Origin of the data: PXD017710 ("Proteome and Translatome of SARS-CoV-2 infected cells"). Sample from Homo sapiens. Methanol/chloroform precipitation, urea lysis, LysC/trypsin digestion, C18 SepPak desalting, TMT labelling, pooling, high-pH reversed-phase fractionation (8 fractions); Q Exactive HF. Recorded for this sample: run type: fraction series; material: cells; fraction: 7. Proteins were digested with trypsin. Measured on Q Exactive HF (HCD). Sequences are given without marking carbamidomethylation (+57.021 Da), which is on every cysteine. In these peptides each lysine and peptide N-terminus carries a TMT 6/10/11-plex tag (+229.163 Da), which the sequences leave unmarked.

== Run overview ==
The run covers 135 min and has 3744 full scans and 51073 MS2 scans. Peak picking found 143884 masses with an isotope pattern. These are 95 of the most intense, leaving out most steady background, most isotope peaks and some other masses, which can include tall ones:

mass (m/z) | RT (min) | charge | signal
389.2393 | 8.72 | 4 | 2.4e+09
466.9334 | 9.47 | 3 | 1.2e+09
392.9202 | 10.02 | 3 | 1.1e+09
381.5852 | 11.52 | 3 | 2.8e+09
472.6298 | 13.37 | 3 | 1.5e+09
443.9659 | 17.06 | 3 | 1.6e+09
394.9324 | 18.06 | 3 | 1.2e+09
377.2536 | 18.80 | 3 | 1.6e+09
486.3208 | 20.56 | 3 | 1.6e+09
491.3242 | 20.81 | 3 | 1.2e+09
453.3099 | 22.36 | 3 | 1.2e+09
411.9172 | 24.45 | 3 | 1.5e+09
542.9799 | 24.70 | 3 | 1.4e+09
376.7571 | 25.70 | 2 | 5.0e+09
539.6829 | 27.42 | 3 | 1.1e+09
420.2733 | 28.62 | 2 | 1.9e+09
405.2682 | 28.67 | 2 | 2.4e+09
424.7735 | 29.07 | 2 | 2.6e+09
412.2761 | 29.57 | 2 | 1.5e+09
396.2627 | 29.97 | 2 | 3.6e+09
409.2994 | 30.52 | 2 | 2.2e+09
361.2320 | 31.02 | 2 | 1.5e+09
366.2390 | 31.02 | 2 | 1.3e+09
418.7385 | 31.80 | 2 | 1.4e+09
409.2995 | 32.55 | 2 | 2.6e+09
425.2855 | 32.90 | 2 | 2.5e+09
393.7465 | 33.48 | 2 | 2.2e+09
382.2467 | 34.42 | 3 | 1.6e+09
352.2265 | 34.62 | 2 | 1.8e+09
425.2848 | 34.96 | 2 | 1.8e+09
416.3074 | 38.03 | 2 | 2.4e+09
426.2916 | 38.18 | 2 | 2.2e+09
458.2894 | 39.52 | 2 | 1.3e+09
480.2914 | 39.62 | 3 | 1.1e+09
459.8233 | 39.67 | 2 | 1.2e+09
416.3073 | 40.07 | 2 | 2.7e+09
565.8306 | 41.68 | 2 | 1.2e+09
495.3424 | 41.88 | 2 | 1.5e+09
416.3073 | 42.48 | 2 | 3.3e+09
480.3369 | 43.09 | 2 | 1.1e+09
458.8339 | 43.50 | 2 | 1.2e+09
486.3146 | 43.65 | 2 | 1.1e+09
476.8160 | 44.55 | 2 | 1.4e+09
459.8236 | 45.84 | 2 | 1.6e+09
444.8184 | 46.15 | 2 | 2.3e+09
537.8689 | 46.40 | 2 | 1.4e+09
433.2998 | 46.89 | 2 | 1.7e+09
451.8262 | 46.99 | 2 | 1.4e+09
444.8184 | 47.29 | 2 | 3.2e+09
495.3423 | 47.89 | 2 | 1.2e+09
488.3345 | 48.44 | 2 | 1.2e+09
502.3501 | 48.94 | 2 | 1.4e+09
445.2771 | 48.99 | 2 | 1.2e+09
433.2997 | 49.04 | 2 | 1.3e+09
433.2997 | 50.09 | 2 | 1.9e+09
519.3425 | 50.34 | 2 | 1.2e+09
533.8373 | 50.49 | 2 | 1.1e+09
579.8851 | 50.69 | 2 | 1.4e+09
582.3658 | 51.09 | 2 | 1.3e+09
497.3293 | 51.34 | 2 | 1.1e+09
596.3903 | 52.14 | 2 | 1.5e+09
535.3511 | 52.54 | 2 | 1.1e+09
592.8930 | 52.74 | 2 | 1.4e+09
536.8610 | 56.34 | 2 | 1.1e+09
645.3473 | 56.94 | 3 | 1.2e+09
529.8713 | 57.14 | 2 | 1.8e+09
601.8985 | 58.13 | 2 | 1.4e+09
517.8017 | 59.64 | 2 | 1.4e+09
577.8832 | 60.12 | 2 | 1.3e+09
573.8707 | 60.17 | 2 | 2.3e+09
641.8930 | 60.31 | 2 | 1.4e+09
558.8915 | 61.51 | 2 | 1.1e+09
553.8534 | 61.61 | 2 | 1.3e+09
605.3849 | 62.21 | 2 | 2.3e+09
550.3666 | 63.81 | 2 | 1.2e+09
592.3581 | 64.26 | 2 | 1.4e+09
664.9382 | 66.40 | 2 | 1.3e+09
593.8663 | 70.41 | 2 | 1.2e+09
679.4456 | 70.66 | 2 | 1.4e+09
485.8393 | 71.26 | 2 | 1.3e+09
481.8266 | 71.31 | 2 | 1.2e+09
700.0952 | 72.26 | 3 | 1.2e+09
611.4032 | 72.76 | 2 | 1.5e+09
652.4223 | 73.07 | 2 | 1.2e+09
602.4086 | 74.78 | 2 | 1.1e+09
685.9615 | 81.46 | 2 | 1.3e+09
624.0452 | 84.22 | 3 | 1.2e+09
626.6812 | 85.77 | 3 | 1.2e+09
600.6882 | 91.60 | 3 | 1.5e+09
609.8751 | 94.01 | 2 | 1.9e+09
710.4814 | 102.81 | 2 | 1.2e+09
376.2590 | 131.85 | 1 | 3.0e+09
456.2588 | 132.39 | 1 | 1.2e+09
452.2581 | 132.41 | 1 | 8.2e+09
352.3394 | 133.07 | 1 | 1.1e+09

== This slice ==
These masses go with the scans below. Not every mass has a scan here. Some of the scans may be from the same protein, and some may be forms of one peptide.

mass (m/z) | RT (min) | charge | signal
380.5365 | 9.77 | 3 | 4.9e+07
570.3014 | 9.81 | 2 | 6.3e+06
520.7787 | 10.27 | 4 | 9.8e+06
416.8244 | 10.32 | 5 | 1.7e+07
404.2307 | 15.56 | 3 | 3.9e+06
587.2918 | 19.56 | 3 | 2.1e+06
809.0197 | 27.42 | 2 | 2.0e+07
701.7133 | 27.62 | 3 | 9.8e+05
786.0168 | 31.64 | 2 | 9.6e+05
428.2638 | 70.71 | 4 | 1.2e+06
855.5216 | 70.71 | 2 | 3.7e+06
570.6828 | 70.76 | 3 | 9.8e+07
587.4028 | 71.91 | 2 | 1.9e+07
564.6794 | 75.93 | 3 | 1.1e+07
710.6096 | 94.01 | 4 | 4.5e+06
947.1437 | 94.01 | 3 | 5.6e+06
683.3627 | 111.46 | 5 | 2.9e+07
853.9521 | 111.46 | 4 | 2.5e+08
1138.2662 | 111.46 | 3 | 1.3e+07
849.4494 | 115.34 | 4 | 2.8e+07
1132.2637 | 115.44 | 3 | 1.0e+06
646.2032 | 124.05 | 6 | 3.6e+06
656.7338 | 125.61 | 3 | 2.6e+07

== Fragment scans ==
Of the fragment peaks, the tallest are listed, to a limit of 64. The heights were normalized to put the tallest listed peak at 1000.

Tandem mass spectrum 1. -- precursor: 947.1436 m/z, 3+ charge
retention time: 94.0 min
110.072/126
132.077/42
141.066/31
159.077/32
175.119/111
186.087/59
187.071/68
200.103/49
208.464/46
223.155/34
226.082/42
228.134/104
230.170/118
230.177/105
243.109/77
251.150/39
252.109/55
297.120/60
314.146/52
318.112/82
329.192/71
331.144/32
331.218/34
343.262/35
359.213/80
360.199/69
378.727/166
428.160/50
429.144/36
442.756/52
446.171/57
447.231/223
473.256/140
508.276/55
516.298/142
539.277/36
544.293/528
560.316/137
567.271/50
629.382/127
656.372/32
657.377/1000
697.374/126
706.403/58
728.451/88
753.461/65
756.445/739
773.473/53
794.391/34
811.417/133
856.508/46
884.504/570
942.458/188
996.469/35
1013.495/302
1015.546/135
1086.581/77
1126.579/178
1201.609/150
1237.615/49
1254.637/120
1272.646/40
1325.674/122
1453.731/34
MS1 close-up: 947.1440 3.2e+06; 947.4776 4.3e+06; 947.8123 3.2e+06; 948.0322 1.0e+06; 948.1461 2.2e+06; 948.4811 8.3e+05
Candidate: ENALVQMADANQAQLAMNHLSGQR, probability 99%
Fragment annotation: 110.072 -> immonium H | 159.077 -> int(AD-CO) | 175.119 -> y1+ | 186.087 -> int(NA) | 187.071 -> int(AD) | 200.103 -> int(QA) | 223.155 -> int(HL-CO) | 228.134 -> int(VQ) | 230.170 -> intact tag | 243.109 -> int(NQ) | 251.150 -> int(HL) | 252.109 -> int(NH) | 314.146 -> int(ANQ) | 318.112 -> int(MAD) | 331.144 -> int(QMA) | 331.218 -> a1+ | 359.213 -> b1+ | 360.199 -> y3+ | 446.171 -> int(QMAD) | 447.231 -> y4+ | 473.256 -> b2+ | 516.298 -> a3+ | 544.293 -> b3+ | 560.316 -> y5+ | 629.382 -> a4+ | 657.377 -> b4+ | 697.374 -> y6+ | 728.451 -> a5+ | 756.445 -> b5+ | 794.391 -> y7-NH3+ | 811.417 -> y7+ | 856.508 -> a6+ | 884.504 -> b6+ | 942.458 -> y8+ | 996.469 -> y9-NH3+ | 1013.495 -> y9+ | 1015.546 -> b7+ | 1086.581 -> b8+ | 1126.579 -> y10+ | 1201.609 -> b9+ | 1237.615 -> y11-NH3+ | 1254.637 -> y11+ | 1272.646 -> b10+ | 1325.674 -> y12+ | 1453.731 -> y13+

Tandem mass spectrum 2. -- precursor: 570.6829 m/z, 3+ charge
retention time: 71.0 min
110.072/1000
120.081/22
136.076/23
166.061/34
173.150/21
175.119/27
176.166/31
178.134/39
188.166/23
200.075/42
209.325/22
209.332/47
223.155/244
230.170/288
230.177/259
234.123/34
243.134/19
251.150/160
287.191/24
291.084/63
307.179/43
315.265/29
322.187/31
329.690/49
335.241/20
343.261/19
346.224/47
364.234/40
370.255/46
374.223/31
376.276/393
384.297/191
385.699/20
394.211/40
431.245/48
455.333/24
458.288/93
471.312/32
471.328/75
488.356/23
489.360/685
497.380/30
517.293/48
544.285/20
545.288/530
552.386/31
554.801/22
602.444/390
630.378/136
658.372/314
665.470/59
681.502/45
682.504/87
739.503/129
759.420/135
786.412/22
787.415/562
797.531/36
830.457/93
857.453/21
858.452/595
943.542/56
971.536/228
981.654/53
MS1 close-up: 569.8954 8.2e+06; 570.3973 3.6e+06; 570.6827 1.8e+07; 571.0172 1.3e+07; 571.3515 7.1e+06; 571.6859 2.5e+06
Candidate: GSGNLEAIHIIK, probability 99%
Fragment annotation: 110.072 -> immonium H | 223.155 -> int(IH-CO) | 230.170 -> intact tag | 243.134 -> int(LE) | 251.150 -> int(IH) | 287.191 -> b1+ | 322.187 -> int(AIH) | 364.234 -> int(IHI) | 370.255 -> y4++ | 374.223 -> b2+ | 376.276 -> y1+ | 431.245 -> b3+ | 489.360 -> y2+ | 517.293 -> a4+ | 545.288 -> b4+ | 554.801 -> b9++ | 602.444 -> y3+ | 630.378 -> a5+ | 658.372 -> b5+ | 739.503 -> y4+ | 759.420 -> a6+ | 787.415 -> b6+ | 830.457 -> a7+ | 858.452 -> b7+ | 943.542 -> a8+ | 971.536 -> b8+

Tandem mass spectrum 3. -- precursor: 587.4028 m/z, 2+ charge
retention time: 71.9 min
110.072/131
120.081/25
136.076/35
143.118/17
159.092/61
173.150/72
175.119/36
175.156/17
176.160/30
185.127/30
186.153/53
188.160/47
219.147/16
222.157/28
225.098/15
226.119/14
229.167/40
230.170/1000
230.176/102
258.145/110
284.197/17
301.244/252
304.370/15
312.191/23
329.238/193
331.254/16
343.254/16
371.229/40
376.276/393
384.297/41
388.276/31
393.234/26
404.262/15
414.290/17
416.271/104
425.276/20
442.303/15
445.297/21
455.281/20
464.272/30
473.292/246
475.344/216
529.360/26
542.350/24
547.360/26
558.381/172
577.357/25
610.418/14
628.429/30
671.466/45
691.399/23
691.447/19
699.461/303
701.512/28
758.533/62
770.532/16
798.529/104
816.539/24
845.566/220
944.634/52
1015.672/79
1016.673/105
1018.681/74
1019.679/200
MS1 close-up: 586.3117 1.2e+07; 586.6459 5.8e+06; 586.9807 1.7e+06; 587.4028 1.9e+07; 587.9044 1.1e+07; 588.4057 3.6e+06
Candidate: VSGILVK, probability 95%
Fragment annotation: 230.170 -> intact tag | 258.145 -> int(SGI) | 284.197 -> int(GIL) | 301.244 -> a1+ | 329.238 -> b1+ | 371.229 -> int(SGIL) | 376.276 -> y1+ | 388.276 -> a2+ | 416.271 -> b2+ | 445.297 -> a3+ | 455.281 -> b3-H2O+ | 473.292 -> b3+ | 475.344 -> y2+ | 671.466 -> a5+ | 699.461 -> b5+ | 701.512 -> y4+ | 758.533 -> y5+ | 770.532 -> a6+ | 798.529 -> b6+ | 845.566 -> y6+

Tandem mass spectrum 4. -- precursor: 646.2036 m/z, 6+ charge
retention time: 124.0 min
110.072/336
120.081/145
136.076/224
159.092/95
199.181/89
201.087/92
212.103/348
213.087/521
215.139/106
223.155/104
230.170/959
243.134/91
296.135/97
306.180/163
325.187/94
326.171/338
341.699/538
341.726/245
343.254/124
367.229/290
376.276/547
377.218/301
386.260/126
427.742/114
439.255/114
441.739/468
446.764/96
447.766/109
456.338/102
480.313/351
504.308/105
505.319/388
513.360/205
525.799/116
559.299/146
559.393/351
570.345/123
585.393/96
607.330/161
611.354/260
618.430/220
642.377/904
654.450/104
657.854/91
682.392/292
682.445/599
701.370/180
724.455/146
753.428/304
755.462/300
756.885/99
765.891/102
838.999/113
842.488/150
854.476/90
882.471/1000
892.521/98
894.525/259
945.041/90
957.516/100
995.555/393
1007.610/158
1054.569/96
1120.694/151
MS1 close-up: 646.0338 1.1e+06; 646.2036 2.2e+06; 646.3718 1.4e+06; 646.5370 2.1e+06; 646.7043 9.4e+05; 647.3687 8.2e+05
Candidate: HLMAAEIPNIKPDILIIESTYGTHIHEK selected as M+1, probability 99%
Fragment annotation: 110.072 -> immonium H | 136.076 -> immonium Y | 201.087 -> int(AE) | 212.103 -> int(PN) | 213.087 -> int(PD) | 215.139 -> int(EI-CO) | 230.170 -> intact tag | 243.134 -> int(EI) | 296.135 -> int(GTH) | 306.180 -> b3++ | 325.187 -> int(IPN) | 326.171 -> int(PDI) | 341.699 -> b4++ | 367.229 -> b1+ | 376.276 -> y1+ | 377.218 -> b5++ | 439.255 -> int(PDIL) | 441.739 -> b6++ | 446.764 -> y5++ | 480.313 -> b2+ | 505.319 -> y2+ | 525.799 -> y7++ | 570.345 -> int(KPD) | 585.393 -> int(NIK) | 607.330 -> y8++ | 611.354 -> b3+ | 642.377 -> y3+ | 657.854 -> y9++ | 682.392 -> b4+ | 682.445 -> int(PNIK) | 701.370 -> y10++ | 753.428 -> b5+ | 755.462 -> y4+ | 756.885 -> y11-H2O++ | 765.891 -> y11++ | 838.999 -> b11++ | 854.476 -> a6+ | 882.471 -> b6+ | 892.521 -> y5+ | 894.525 -> int(PNIKPD) | 945.041 -> b13++ | 995.555 -> b7+

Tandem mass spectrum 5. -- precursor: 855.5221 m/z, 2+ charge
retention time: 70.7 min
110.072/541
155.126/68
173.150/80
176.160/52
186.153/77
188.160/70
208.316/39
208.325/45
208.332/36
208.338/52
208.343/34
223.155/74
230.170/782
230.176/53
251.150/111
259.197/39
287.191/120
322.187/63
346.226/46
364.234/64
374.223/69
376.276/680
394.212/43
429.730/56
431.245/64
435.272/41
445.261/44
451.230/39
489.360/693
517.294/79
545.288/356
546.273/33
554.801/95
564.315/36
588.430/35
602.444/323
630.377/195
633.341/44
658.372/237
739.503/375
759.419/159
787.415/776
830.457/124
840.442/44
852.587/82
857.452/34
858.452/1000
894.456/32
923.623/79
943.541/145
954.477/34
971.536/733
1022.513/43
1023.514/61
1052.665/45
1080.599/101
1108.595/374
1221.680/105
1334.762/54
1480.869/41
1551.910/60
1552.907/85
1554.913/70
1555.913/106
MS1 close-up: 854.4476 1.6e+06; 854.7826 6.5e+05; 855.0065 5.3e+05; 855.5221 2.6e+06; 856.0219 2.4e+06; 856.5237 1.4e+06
The same neutral mass as scan 2, at another charge and at about the same time. Shared peaks include scan 2's b6+, b7+, b8+, b9++, y1+, y2+, y3+ and y4+.
Candidate: GSGNLEAIHIIK, probability 99%
Fragment annotation: 110.072 -> immonium H | 223.155 -> int(IH-CO) | 230.170 -> intact tag | 251.150 -> int(IH) | 259.197 -> a1+ | 287.191 -> b1+ | 322.187 -> int(AIH) | 346.226 -> a2+ | 364.234 -> int(IHI) | 374.223 -> b2+ | 376.276 -> y1+ | 431.245 -> b3+ | 435.272 -> int(AIHI) | 451.230 -> int(EAIH) | 489.360 -> y2+ | 517.294 -> a4+ | 545.288 -> b4+ | 554.801 -> b9++ | 602.444 -> y3+ | 630.377 -> a5+ | 658.372 -> b5+ | 739.503 -> y4+ | 759.419 -> a6+ | 787.415 -> b6+ | 830.457 -> a7+ | 840.442 -> b7-H2O+ | 852.587 -> y5+ | 858.452 -> b7+ | 923.623 -> y6+ | 943.541 -> a8+ | 971.536 -> b8+ | 1052.665 -> y7+ | 1080.599 -> a9+ | 1108.595 -> b9+ | 1221.680 -> b10+ | 1334.762 -> b11+

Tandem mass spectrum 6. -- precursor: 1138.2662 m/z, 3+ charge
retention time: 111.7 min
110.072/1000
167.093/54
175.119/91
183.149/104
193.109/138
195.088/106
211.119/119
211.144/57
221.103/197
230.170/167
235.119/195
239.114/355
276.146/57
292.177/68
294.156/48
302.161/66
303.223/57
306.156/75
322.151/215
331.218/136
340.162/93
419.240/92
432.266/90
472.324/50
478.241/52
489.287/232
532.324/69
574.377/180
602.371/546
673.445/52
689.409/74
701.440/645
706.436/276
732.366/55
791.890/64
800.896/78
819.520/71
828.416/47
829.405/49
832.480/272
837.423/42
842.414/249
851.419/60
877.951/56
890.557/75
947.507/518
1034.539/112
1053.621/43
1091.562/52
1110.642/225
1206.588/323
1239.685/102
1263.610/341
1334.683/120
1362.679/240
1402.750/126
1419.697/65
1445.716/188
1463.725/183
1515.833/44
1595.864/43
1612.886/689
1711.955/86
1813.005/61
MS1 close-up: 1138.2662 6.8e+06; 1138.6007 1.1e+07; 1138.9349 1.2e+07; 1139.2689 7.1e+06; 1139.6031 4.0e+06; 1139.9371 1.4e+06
Candidate: TTGIVMDSGDGVTHTVPIYEGYALPHAILR, probability 99%
Fragment annotation: 110.072 -> immonium H | 175.119 -> y1+ | 183.149 -> int(PI-CO) | 211.119 -> int(TH-CO) | 211.144 -> int(PI) | 221.103 -> int(TH-H2O) | 230.170 -> intact tag | 235.119 -> int(PH) | 239.114 -> int(TH) | 303.223 -> a1+ | 306.156 -> int(PHA) | 322.151 -> int(THT-H2O) | 331.218 -> b1+ | 340.162 -> int(THT) | 419.240 -> int(ALPH) | 432.266 -> b2+ | 472.324 -> y4+ | 489.287 -> b3+ | 532.324 -> int(PHAIL) | 574.377 -> a4+ | 602.371 -> b4+ | 673.445 -> a5+ | 689.409 -> y6-NH3+ | 701.440 -> b5+ | 706.436 -> y6+ | 791.890 -> b14-H2O++ | 800.896 -> b14++ | 819.520 -> y7+ | 832.480 -> b6+ | 842.414 -> b15-H2O++ | 851.419 -> b15++ | 890.557 -> y8+ | 947.507 -> b7+ | 1034.539 -> b8+ | 1053.621 -> y9+ | 1091.562 -> b9+ | 1110.642 -> y10+ | 1206.588 -> b10+ | 1239.685 -> y11+ | 1263.610 -> b11+ | 1334.683 -> a12+ | 1362.679 -> b12+ | 1402.750 -> y12+ | 1445.716 -> b13-H2O+ | 1463.725 -> b13+ | 1515.833 -> y13+ | 1595.864 -> y14-NH3+ | 1612.886 -> y14+ | 1711.955 -> y15+ | 1813.005 -> y16+

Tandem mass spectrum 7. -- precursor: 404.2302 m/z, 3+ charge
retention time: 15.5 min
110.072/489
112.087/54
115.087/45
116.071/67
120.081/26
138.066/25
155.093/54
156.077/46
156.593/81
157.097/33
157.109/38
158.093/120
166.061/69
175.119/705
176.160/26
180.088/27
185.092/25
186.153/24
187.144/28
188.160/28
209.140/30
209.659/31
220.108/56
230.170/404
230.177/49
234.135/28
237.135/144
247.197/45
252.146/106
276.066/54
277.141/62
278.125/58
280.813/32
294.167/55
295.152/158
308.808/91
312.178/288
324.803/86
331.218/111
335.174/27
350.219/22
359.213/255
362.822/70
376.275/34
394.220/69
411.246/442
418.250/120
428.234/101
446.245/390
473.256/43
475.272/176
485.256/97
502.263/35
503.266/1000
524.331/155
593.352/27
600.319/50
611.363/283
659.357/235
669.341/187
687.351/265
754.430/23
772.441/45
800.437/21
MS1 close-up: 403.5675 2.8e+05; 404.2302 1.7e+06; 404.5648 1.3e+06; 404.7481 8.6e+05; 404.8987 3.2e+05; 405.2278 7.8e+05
Candidate: ESGPSIVHR, probability 99%
Fragment annotation: 110.072 -> immonium H | 112.087 -> immonium R-NH3 | 156.593 -> y2++ | 157.097 -> int(PS-CO) | 157.109 -> y1-H2O+ | 158.093 -> y1-NH3+ | 175.119 -> y1+ | 185.092 -> int(PS) | 209.140 -> int(VH-CO) | 230.170 -> intact tag | 237.135 -> int(VH) | 294.167 -> y2-H2O+ | 295.152 -> y2-NH3+ | 312.178 -> y2+ | 331.218 -> a1+ | 350.219 -> int(IVH) | 359.213 -> b1+ | 394.220 -> y3-NH3+ | 411.246 -> y3+ | 418.250 -> a2+ | 428.234 -> b2-H2O+ | 446.245 -> b2+ | 475.272 -> a3+ | 485.256 -> b3-H2O+ | 503.266 -> b3+ | 524.331 -> y4+ | 593.352 -> y5-H2O+ | 600.319 -> b4+ | 611.363 -> y5+ | 659.357 -> a5+ | 669.341 -> b5-H2O+ | 687.351 -> b5+ | 772.441 -> a6+ | 800.437 -> b6+

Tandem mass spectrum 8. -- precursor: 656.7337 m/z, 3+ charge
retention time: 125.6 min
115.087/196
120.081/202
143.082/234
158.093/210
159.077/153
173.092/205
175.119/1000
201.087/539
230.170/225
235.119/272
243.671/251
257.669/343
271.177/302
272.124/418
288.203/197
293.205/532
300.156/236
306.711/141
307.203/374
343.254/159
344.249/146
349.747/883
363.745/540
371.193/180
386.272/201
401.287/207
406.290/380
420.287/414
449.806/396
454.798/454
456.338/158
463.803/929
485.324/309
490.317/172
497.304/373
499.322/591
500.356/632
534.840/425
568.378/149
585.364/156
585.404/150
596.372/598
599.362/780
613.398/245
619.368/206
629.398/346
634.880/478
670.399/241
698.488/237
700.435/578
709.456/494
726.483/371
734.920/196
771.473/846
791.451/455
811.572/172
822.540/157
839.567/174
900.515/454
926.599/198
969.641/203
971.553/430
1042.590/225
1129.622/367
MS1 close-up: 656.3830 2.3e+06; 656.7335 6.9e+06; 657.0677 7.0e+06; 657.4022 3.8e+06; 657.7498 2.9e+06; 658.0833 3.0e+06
Candidate: RQVLLSAAEAAEVILR, probability 99%
Fragment annotation: 115.087 -> int(AA-CO) | 143.082 -> int(AA) | 158.093 -> y1-NH3+ | 159.077 -> int(SA) | 173.092 -> int(AE-CO) | 175.119 -> y1+ | 201.087 -> int(AE) | 230.170 -> intact tag | 257.669 -> b2++ | 271.177 -> y2-NH3+ | 272.124 -> int(AAE) | 288.203 -> y2+ | 300.156 -> int(AEV) | 307.203 -> b3++ | 363.745 -> b4++ | 371.193 -> int(AAEV) | 386.272 -> b1+ | 401.287 -> y3+ | 420.287 -> b5++ | 454.798 -> b6-H2O++ | 463.803 -> b6++ | 490.317 -> b7-H2O++ | 497.304 -> b2-NH3+ | 499.322 -> b7++ | 500.356 -> y4+ | 534.840 -> b8++ | 585.404 -> a3+ | 596.372 -> b3-NH3+ | 599.362 -> b9++ | 613.398 -> b3+ | 629.398 -> y5+ | 634.880 -> b10++ | 670.399 -> b11++ | 698.488 -> a4+ | 700.435 -> y6+ | 709.456 -> b4-NH3+ | 726.483 -> b4+ | 734.920 -> b12++ | 771.473 -> y7+ | 811.572 -> a5+ | 822.540 -> b5-NH3+ | 839.567 -> b5+ | 900.515 -> y8+ | 926.599 -> b6+ | 971.553 -> y9+ | 1042.590 -> y10+ | 1129.622 -> y11+

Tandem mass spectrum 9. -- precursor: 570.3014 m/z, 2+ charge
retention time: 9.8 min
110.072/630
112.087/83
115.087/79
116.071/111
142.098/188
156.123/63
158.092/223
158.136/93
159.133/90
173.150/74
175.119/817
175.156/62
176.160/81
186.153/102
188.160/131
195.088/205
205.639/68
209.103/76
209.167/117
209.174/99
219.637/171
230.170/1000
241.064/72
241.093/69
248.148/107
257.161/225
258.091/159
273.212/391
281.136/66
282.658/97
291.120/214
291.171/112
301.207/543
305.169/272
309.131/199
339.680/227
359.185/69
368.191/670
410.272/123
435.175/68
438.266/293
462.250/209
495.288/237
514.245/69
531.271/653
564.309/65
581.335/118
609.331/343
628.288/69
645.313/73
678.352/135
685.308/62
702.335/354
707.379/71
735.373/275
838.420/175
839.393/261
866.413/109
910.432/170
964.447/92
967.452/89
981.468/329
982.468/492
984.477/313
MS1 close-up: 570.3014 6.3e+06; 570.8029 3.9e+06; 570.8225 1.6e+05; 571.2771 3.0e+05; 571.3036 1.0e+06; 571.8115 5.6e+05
Candidate: AHGNS[Dehydrated]GMVR, probability 90%
Fragment annotation: 110.072 -> immonium H | 112.087 -> immonium R-NH3 | 158.092 -> y1-NH3+ | 175.119 -> y1+ | 195.088 -> int(HG) | 230.170 -> intact tag | 241.093 -> int(GNS[Dehydrated]) | 257.161 -> y2-NH3+ | 258.091 -> int(S[Dehydrated]GM) | 273.212 -> a1+ | 301.207 -> b1+ | 305.169 -> b4++ | 309.131 -> int(HGN) | 339.680 -> b5++ | 359.185 -> b6-H2O++ | 368.191 -> b6++ | 410.272 -> a2+ | 438.266 -> b2+ | 462.250 -> y4+ | 495.288 -> b3+ | 514.245 -> y5-NH3+ | 531.271 -> y5+ | 581.335 -> a4+ | 609.331 -> b4+ | 628.288 -> y6-NH3+ | 645.313 -> y6+ | 678.352 -> b5+ | 685.308 -> y7-NH3+ | 702.335 -> y7+ | 707.379 -> a6+ | 735.373 -> b6+ | 838.420 -> a7+ | 839.393 -> y8+ | 866.413 -> b7+

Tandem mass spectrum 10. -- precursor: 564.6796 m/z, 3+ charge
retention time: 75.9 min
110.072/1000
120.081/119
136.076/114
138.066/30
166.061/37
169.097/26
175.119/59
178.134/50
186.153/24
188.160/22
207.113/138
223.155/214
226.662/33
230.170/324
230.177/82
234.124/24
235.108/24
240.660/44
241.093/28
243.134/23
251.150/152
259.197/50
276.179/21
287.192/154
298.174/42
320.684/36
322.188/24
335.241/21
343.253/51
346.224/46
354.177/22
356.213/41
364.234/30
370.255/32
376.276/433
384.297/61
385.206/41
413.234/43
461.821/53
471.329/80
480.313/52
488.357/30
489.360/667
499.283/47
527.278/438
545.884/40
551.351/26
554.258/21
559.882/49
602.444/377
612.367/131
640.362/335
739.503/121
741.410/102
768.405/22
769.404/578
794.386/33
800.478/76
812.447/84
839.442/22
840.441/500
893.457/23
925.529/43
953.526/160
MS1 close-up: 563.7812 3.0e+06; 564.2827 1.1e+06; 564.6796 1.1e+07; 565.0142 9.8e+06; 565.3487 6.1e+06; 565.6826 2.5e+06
Against scan 2, the neutral mass is about 18.01 Da lighter. Recurring here: that scan's b1+, y1+, y2+, y3+, y4+ and y4++. Moved by the same mass: that scan's b2+ to 356.213, b3+ to 413.234, b4+ to 527.278, b5+ to 640.362, b6+ to 769.404.
Candidate: GS[Dehydrated]GNLEAIHIIK, probability 90%
Fragment annotation: 110.072 -> immonium H | 223.155 -> int(IH-CO) | 230.170 -> intact tag | 241.093 -> int(S[Dehydrated]GN) | 243.134 -> int(LE) | 251.150 -> int(IH) | 259.197 -> a1+ | 287.192 -> b1+ | 322.188 -> int(AIH) | 354.177 -> int(S[Dehydrated]GNL) | 356.213 -> b2+ | 364.234 -> int(IHI) | 370.255 -> y4++ | 376.276 -> y1+ | 413.234 -> b3+ | 489.360 -> y2+ | 499.283 -> a4+ | 527.278 -> b4+ | 602.444 -> y3+ | 612.367 -> a5+ | 640.362 -> b5+ | 739.503 -> y4+ | 741.410 -> a6+ | 769.404 -> b6+ | 812.447 -> a7+ | 840.441 -> b7+ | 925.529 -> a8+ | 953.526 -> b8+

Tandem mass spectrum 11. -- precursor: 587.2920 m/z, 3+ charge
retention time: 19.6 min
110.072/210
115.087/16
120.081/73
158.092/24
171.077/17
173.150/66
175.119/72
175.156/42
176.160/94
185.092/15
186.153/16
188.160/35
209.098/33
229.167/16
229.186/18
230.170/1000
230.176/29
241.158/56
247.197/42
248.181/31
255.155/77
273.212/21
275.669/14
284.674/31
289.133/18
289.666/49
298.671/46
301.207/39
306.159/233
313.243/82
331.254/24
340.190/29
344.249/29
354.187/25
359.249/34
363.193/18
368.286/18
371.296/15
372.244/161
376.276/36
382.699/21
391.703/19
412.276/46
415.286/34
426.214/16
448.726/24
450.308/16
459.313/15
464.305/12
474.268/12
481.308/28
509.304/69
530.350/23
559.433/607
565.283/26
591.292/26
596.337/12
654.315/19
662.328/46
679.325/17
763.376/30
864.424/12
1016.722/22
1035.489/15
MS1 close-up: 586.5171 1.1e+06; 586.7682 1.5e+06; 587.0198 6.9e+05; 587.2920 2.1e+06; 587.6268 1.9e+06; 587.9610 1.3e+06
Candidate: AAHSEGNTTAGLDMR, probability 99%
Fragment annotation: 110.072 -> immonium H | 158.092 -> y1-NH3+ | 175.119 -> y1+ | 230.170 -> intact tag | 255.155 -> b3++ | 273.212 -> a1+ | 289.133 -> y2-NH3+ | 289.666 -> b4-H2O++ | 298.671 -> b4++ | 301.207 -> b1+ | 306.159 -> y2+ | 344.249 -> a2+ | 354.187 -> b5-H2O++ | 363.193 -> b5++ | 372.244 -> b2+ | 382.699 -> b6-H2O++ | 391.703 -> b6++ | 448.726 -> b7++ | 481.308 -> a3+ | 509.304 -> b3+ | 591.292 -> y5+ | 596.337 -> b4+ | 662.328 -> y6+ | 763.376 -> y7+ | 864.424 -> y8+ | 1035.489 -> y10+

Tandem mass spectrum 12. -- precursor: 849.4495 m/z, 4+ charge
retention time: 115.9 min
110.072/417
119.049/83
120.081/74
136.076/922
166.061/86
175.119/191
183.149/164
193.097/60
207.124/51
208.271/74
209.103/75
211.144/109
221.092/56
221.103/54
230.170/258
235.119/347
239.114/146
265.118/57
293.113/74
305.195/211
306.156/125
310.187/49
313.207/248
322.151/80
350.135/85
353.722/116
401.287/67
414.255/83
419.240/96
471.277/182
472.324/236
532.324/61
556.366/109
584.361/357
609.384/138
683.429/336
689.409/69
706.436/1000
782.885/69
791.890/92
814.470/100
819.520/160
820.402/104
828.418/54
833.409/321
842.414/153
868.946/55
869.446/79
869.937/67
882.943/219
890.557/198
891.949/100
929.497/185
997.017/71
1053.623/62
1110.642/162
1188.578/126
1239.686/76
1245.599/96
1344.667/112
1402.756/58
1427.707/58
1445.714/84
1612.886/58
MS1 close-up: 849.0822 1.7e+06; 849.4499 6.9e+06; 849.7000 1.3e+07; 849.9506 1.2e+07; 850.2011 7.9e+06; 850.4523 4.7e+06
Against scan 6, this peptide measures about 18.01 Da lighter. Shared peaks include that scan's y6+, y7+, y8+, y9+, y10+, y11+, y12+ and y14+. Shifted by that mass: that scan's b1+ to 313.207, b2+ to 414.255, b3+ to 471.277, b4+ to 584.361, b5+ to 683.429.
Candidate: T[Dehydrated]TGIVMDSGDGVTHTVPIYEGYALPHAILR, probability 80%; alternatively TT[Dehydrated]GIVMDSGDGVTHTVPIYEGYALPHAILR, probability 10%
These differ only in where the modification sits.
Fragment annotation for the first candidate: 110.072 -> immonium H | 136.076 -> immonium Y | 175.119 -> y1+ | 183.149 -> int(PI-CO) | 193.097 -> int(GY-CO) | 207.124 -> int(PH-CO) | 209.103 -> int(HA) | 211.144 -> int(PI) | 221.092 -> int(GY) | 221.103 -> int(TH-H2O) | 230.170 -> intact tag | 235.119 -> int(PH) | 239.114 -> int(TH) | 265.118 -> int(YE-CO) | 293.113 -> int(YE) | 305.195 -> y5++ | 306.156 -> int(PHA) | 313.207 -> b1+ | 350.135 -> int(YEG) | 353.722 -> y6++ | 401.287 -> y3+ | 414.255 -> b2+ | 419.240 -> int(ALPH) | 471.277 -> b3+ | 472.324 -> y4+ | 532.324 -> int(PHAIL) | 556.366 -> a4+ | 584.361 -> b4+ | 609.384 -> y5+ | 683.429 -> b5+ | 689.409 -> y6-NH3+ | 706.436 -> y6+ | 782.885 -> b14-H2O++ | 791.890 -> b14++ | 814.470 -> b6+ | 819.520 -> y7+ | 833.409 -> b15-H2O++ | 842.414 -> b15++ | 882.943 -> b16-H2O++ | 890.557 -> y8+ | 891.949 -> b16++ | 929.497 -> b7+ | 997.017 -> b18++ | 1053.623 -> y9+ | 1110.642 -> y10+ | 1188.578 -> b10+ | 1239.686 -> y11+ | 1245.599 -> b11+ | 1344.667 -> b12+ | 1402.756 -> y12+ | 1427.707 -> b13-H2O+ | 1445.714 -> b13+ | 1612.886 -> y14+

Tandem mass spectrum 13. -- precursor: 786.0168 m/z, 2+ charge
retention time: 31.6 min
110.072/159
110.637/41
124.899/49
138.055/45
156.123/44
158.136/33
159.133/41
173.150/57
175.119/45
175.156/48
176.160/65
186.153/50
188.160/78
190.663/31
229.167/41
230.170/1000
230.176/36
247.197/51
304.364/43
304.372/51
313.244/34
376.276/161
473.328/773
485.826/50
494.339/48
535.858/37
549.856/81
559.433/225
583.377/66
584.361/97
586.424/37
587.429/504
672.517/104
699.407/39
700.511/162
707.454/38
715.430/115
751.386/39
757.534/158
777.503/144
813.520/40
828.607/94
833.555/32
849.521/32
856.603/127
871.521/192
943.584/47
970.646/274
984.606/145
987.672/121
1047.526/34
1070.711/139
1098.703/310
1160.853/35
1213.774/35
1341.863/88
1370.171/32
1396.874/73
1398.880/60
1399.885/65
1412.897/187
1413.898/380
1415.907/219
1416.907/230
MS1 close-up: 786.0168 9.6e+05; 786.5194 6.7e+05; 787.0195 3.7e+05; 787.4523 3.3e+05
Candidate: KIGVNQPK, probability 99%
Fragment annotation: 230.170 -> intact tag | 376.276 -> y1+ | 473.328 -> y2+ | 485.826 -> b5++ | 549.856 -> b6++ | 559.433 -> a1+ | 583.377 -> y3-H2O+ | 584.361 -> y3-NH3+ | 587.429 -> b1+ | 672.517 -> a2+ | 700.511 -> b2+ | 715.430 -> y4+ | 757.534 -> b3+ | 777.503 -> prec-NH3++ | 828.607 -> a4+ | 856.603 -> b4+ | 871.521 -> y6+ | 970.646 -> b5+ | 984.606 -> y7+ | 1070.711 -> a6+ | 1098.703 -> b6+

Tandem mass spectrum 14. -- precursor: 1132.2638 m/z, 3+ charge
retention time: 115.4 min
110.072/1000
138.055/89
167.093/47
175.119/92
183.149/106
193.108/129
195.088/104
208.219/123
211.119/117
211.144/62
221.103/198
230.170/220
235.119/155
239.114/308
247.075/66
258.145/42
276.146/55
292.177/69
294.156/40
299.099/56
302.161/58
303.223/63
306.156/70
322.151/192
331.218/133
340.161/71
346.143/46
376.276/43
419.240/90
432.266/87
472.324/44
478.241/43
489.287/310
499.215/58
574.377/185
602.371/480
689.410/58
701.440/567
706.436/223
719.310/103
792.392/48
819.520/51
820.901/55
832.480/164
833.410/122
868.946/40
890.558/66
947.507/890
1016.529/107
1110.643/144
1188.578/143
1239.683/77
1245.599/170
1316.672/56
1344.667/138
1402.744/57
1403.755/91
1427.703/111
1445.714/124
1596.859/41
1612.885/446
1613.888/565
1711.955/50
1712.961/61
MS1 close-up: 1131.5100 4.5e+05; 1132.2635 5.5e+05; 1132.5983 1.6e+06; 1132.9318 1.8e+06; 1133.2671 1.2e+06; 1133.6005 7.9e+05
Compared with scan 6, this peptide measures about 18.01 Da lighter. Recurring here: that scan's y6+, y7+, y8+, y10+, y11+, y12+, y14+ and y15+. Shifted by that mass: scan 6's b8+ to 1016.529, b10+ to 1188.578, b11+ to 1245.599, b12+ to 1344.667, b13+ to 1445.714.
Candidate: TTGIVMDS[Dehydrated]GDGVTHTVPIYEGYALPHAILR, probability 85%
Fragment annotation: 110.072 -> immonium H | 175.119 -> y1+ | 183.149 -> int(PI-CO) | 211.119 -> int(TH-CO) | 211.144 -> int(PI) | 221.103 -> int(TH-H2O) | 230.170 -> intact tag | 235.119 -> int(PH) | 239.114 -> int(TH) | 247.075 -> int(MD) | 258.145 -> int(GVT) | 299.099 -> int(S[Dehydrated]GDG) | 303.223 -> a1+ | 306.156 -> int(PHA) | 322.151 -> int(THT-H2O) | 331.218 -> b1+ | 340.161 -> int(THT) | 346.143 -> int(VMD) | 419.240 -> int(ALPH) | 432.266 -> b2+ | 472.324 -> y4+ | 489.287 -> b3+ | 574.377 -> a4+ | 602.371 -> b4+ | 689.410 -> y6-NH3+ | 701.440 -> b5+ | 706.436 -> y6+ | 819.520 -> y7+ | 832.480 -> b6+ | 833.410 -> b15-H2O++ | 890.558 -> y8+ | 947.507 -> b7+ | 1016.529 -> b8+ | 1110.643 -> y10+ | 1188.578 -> b10+ | 1239.683 -> y11+ | 1245.599 -> b11+ | 1316.672 -> a12+ | 1344.667 -> b12+ | 1402.744 -> y12+ | 1403.755 -> y12+ isotope | 1427.703 -> b13-H2O+ | 1445.714 -> b13+ | 1612.885 -> y14+ | 1613.888 -> y14+ isotope | 1711.955 -> y15+ | 1712.961 -> y15+ isotope

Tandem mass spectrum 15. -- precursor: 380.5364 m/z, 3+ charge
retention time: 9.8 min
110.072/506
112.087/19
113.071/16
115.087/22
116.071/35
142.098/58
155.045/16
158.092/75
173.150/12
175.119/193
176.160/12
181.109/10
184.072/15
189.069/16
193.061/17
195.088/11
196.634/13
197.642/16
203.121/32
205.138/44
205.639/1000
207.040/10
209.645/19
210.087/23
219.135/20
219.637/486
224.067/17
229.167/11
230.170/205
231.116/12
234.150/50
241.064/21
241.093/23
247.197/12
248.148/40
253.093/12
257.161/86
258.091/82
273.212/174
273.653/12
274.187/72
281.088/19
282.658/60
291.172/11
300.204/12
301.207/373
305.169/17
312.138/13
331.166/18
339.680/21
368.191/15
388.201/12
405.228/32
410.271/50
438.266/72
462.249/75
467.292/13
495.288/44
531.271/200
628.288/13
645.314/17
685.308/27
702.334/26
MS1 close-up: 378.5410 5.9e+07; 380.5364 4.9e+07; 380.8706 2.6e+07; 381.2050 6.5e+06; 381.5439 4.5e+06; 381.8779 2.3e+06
Same neutral mass as scan 9, at another charge and at about the same time. Shared peaks include scan 9's b4++, b5++, b6++, y1+, y4+, y5+, y6+ and y7+.
Candidate: AHGNS[Dehydrated]GMVR, probability 90%
Fragment annotation: 110.072 -> immonium H | 112.087 -> immonium R-NH3 | 158.092 -> y1-NH3+ | 175.119 -> y1+ | 184.072 -> int(NS[Dehydrated]) | 189.069 -> int(GM) | 195.088 -> int(HG) | 203.121 -> int(MV-CO) | 219.637 -> b2++ | 230.170 -> intact tag | 231.116 -> int(MV) | 241.093 -> int(GNS[Dehydrated]) | 248.148 -> b3++ | 257.161 -> y2-NH3+ | 258.091 -> int(S[Dehydrated]GM) | 273.212 -> a1+ | 274.187 -> y2+ | 301.207 -> b1+ | 305.169 -> b4++ | 331.166 -> b5-NH3++ | 339.680 -> b5++ | 368.191 -> b6++ | 388.201 -> y3-NH3+ | 405.228 -> y3+ | 410.271 -> a2+ | 438.266 -> b2+ | 462.249 -> y4+ | 467.292 -> a3+ | 495.288 -> b3+ | 531.271 -> y5+ | 628.288 -> y6-NH3+ | 645.314 -> y6+ | 685.308 -> y7-NH3+ | 702.334 -> y7+

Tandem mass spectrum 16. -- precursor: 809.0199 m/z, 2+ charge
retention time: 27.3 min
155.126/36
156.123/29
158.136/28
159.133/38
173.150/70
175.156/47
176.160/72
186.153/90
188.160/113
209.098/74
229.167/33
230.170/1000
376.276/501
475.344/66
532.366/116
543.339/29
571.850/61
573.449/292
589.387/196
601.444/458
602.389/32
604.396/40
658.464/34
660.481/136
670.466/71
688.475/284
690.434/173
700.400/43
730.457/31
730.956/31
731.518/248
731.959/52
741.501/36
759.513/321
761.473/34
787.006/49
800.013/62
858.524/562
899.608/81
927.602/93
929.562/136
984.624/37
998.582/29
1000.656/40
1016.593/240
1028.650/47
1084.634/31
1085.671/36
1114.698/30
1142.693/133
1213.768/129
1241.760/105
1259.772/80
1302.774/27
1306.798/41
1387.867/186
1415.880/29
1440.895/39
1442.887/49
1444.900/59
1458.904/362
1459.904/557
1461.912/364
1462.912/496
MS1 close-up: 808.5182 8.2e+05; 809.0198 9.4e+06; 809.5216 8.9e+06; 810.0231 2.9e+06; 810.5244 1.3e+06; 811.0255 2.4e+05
Candidate: no confident match

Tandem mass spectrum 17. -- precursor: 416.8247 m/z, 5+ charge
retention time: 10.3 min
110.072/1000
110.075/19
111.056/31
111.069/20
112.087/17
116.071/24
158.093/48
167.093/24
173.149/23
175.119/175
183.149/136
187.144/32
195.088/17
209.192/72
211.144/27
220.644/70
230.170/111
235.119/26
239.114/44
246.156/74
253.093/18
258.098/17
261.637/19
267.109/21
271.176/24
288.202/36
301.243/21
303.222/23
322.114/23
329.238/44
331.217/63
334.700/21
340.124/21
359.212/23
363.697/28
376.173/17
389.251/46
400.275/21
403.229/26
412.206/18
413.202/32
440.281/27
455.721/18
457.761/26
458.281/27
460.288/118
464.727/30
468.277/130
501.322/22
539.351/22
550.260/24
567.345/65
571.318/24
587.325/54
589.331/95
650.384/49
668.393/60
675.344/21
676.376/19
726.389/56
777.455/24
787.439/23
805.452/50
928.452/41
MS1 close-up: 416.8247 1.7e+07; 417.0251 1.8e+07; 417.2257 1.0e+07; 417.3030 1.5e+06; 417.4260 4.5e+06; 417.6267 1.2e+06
Candidate: THVTHHPISDHEATLR, probability 50%; alternatively THVTHHPLSDHEATLR, probability 50%
I/L variants: identical fragment masses.
Fragment annotation for the first candidate: 110.072 -> immonium H | 112.087 -> immonium R-NH3 | 158.093 -> y1-NH3+ | 175.119 -> y1+ | 183.149 -> int(PI-CO) | 211.144 -> int(PI) | 230.170 -> intact tag | 235.119 -> int(HP) | 239.114 -> int(TH) | 253.093 -> int(DH) | 267.109 -> int(HE) | 271.176 -> y2-NH3+ | 288.202 -> y2+ | 303.222 -> a1+ | 322.114 -> int(SDH-H2O) | 331.217 -> b1+ | 334.700 -> b4++ | 340.124 -> int(SDH) | 363.697 -> y6++ | 376.173 -> int(THH) | 389.251 -> y3+ | 403.229 -> b5++ | 412.206 -> y7-H2O++ | 413.202 -> int(PISD) | 440.281 -> a2+ | 455.721 -> y8-H2O++ | 460.288 -> y4+ | 464.727 -> y8++ | 468.277 -> b2+ | 539.351 -> a3+ | 550.260 -> int(PISDH) | 567.345 -> b3+ | 571.318 -> y5-H2O+ | 589.331 -> y5+ | 650.384 -> b4-H2O+ | 668.393 -> b4+ | 726.389 -> y6+ | 777.455 -> a5+ | 787.439 -> b5-H2O+ | 805.452 -> b5+ | 928.452 -> y8+

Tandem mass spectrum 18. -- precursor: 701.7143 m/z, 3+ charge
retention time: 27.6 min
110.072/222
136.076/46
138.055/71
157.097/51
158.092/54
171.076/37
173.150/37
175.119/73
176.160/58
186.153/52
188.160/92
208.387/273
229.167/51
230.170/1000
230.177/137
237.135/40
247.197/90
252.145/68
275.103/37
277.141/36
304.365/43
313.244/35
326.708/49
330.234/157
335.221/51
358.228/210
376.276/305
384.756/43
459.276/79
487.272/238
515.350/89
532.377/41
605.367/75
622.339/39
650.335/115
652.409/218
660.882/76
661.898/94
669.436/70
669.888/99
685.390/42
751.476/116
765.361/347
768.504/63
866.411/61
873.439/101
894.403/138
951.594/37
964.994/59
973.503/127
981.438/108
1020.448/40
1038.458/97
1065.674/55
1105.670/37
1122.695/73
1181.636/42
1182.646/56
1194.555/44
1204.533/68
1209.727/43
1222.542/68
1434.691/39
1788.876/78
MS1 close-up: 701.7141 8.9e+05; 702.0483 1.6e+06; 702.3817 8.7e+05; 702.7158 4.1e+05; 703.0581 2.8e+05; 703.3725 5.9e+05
Candidate: QEYDESGPSIVHRK, probability 99%
Fragment annotation: 110.072 -> immonium H | 136.076 -> immonium Y | 230.170 -> intact tag | 237.135 -> int(VH) | 326.708 -> y3-NH3++ | 330.234 -> a1+ | 335.221 -> y3++ | 358.228 -> b1+ | 376.276 -> y1+ | 384.756 -> y4++ | 459.276 -> a2+ | 487.272 -> b2+ | 515.350 -> y2-NH3+ | 532.377 -> y2+ | 605.367 -> y9++ | 622.339 -> a3+ | 650.335 -> b3+ | 652.409 -> y3-NH3+ | 660.882 -> y10-H2O++ | 669.436 -> y3+ | 669.888 -> y10++ | 751.476 -> y4-NH3+ | 765.361 -> b4+ | 768.504 -> y4+ | 866.411 -> a5+ | 894.403 -> b5+ | 951.594 -> y6-NH3+ | 981.438 -> b6+ | 1020.448 -> b7-H2O+ | 1038.458 -> b7+ | 1065.674 -> y7+ | 1105.670 -> y8-NH3+ | 1122.695 -> y8+ | 1194.555 -> a9+ | 1204.533 -> b9-H2O+ | 1209.727 -> y9+ | 1222.542 -> b9+ | 1434.691 -> b11+

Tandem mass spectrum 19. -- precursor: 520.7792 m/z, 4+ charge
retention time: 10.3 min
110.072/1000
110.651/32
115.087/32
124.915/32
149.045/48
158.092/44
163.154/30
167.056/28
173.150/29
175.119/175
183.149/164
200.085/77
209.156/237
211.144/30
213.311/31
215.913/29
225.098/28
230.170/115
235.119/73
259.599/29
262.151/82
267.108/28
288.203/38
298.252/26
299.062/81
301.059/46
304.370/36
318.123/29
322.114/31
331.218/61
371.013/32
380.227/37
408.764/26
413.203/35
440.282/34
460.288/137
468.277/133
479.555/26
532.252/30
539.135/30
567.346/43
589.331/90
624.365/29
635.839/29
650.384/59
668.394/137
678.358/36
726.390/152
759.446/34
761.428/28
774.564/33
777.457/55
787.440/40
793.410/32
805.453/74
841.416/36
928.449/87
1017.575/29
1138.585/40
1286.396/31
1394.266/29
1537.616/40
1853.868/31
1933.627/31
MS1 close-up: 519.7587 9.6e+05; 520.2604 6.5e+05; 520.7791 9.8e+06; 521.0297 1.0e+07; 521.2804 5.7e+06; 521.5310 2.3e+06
Candidate: THVTHHPISDHEATLR, probability 50%; alternatively THVTHHPLSDHEATLR, probability 50%
I/L variants: identical fragment masses.
Fragment annotation for the first candidate: 110.072 -> immonium H | 158.092 -> y1-NH3+ | 175.119 -> y1+ | 183.149 -> int(PI-CO) | 211.144 -> int(PI) | 230.170 -> intact tag | 235.119 -> int(HP) | 267.108 -> int(HE) | 288.203 -> y2+ | 331.218 -> b1+ | 413.203 -> int(PISD) | 440.282 -> a2+ | 460.288 -> y4+ | 468.277 -> b2+ | 567.346 -> b3+ | 589.331 -> y5+ | 650.384 -> b4-H2O+ | 668.394 -> b4+ | 726.390 -> y6+ | 777.457 -> a5+ | 787.440 -> b5-H2O+ | 805.453 -> b5+ | 841.416 -> y7+ | 928.449 -> y8+ | 1138.585 -> y10+

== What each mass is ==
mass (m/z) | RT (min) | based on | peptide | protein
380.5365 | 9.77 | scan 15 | AHGNS[Dehydrated]GMVR | RPL35A
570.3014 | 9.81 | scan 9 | AHGNS[Dehydrated]GMVR | RPL35A
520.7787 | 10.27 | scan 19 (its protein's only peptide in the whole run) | THVTHHPISDHEATLR (I or L uncertain) | HLA-B (or a close relative) (rests on one peptide)
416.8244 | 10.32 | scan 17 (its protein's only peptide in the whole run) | THVTHHPISDHEATLR (I or L uncertain) | HLA-B (or a close relative) (rests on one peptide)
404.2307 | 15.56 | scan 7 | ESGPSIVHR | ACTG1 (or a close relative)
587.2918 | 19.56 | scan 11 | AAHSEGNTTAGLDMR | CCT2
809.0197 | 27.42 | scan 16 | unknown | -
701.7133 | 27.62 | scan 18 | QEYDESGPSIVHRK | ACTG1 (or a close relative)
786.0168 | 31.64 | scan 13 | KIGVNQPK | CCT2
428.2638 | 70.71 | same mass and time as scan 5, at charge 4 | GSGNLEAIHIIK | CCT2
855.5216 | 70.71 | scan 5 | GSGNLEAIHIIK | CCT2
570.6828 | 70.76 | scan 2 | GSGNLEAIHIIK | CCT2
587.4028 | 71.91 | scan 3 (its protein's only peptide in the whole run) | VSGILVK | CPSF3 (rests on one peptide)
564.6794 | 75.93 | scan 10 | GS[Dehydrated]GNLEAIHIIK | CCT2
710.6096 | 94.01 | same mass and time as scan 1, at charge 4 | ENALVQMADANQAQLAMNHLSGQR | PTBP3
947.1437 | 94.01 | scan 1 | ENALVQMADANQAQLAMNHLSGQR | PTBP3
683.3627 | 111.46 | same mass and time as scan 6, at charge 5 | TTGIVMDSGDGVTHTVPIYEGYALPHAILR | ACTG1 (or a close relative)
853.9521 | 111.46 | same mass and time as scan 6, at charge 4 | TTGIVMDSGDGVTHTVPIYEGYALPHAILR | ACTG1 (or a close relative)
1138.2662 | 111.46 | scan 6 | TTGIVMDSGDGVTHTVPIYEGYALPHAILR | ACTG1 (or a close relative)
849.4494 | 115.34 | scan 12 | T[Dehydrated]TGIVMDSGDGVTHTVPIYEGYALPHAILR (site uncertain) | ACTG1 (or a close relative)
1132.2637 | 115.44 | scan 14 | TTGIVMDS[Dehydrated]GDGVTHTVPIYEGYALPHAILR | ACTG1 (or a close relative)
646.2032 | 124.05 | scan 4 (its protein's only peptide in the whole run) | HLMAAEIPNIKPDILIIESTYGTHIHEK selected as M+1 | CPSF3 (rests on one peptide)
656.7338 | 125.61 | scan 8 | RQVLLSAAEAAEVILR | CCT2

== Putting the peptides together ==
- Scans 2, 5, 8, 10, 11 and 13: 4 peptides of T-complex protein 1 subunit beta (CCT2, P78371). These scans cover residues 192-203, 223-230, 467-481 and 501-516 of its 535 residues.
- Scans 3 and 4: 2 peptides of Cleavage and polyadenylation specificity factor subunit 3 (CPSF3, Q9UKF6). These scans cover residues 187-214 and 481-487 of its 684 residues.
- Scans 6, 7, 12, 14 and 18: 3 peptides of Actin, cytoplasmic 2 (ACTG1, P63261). These scans cover residues 148-177 and 360-373 of its 375 residues. Each could also come from a close relative.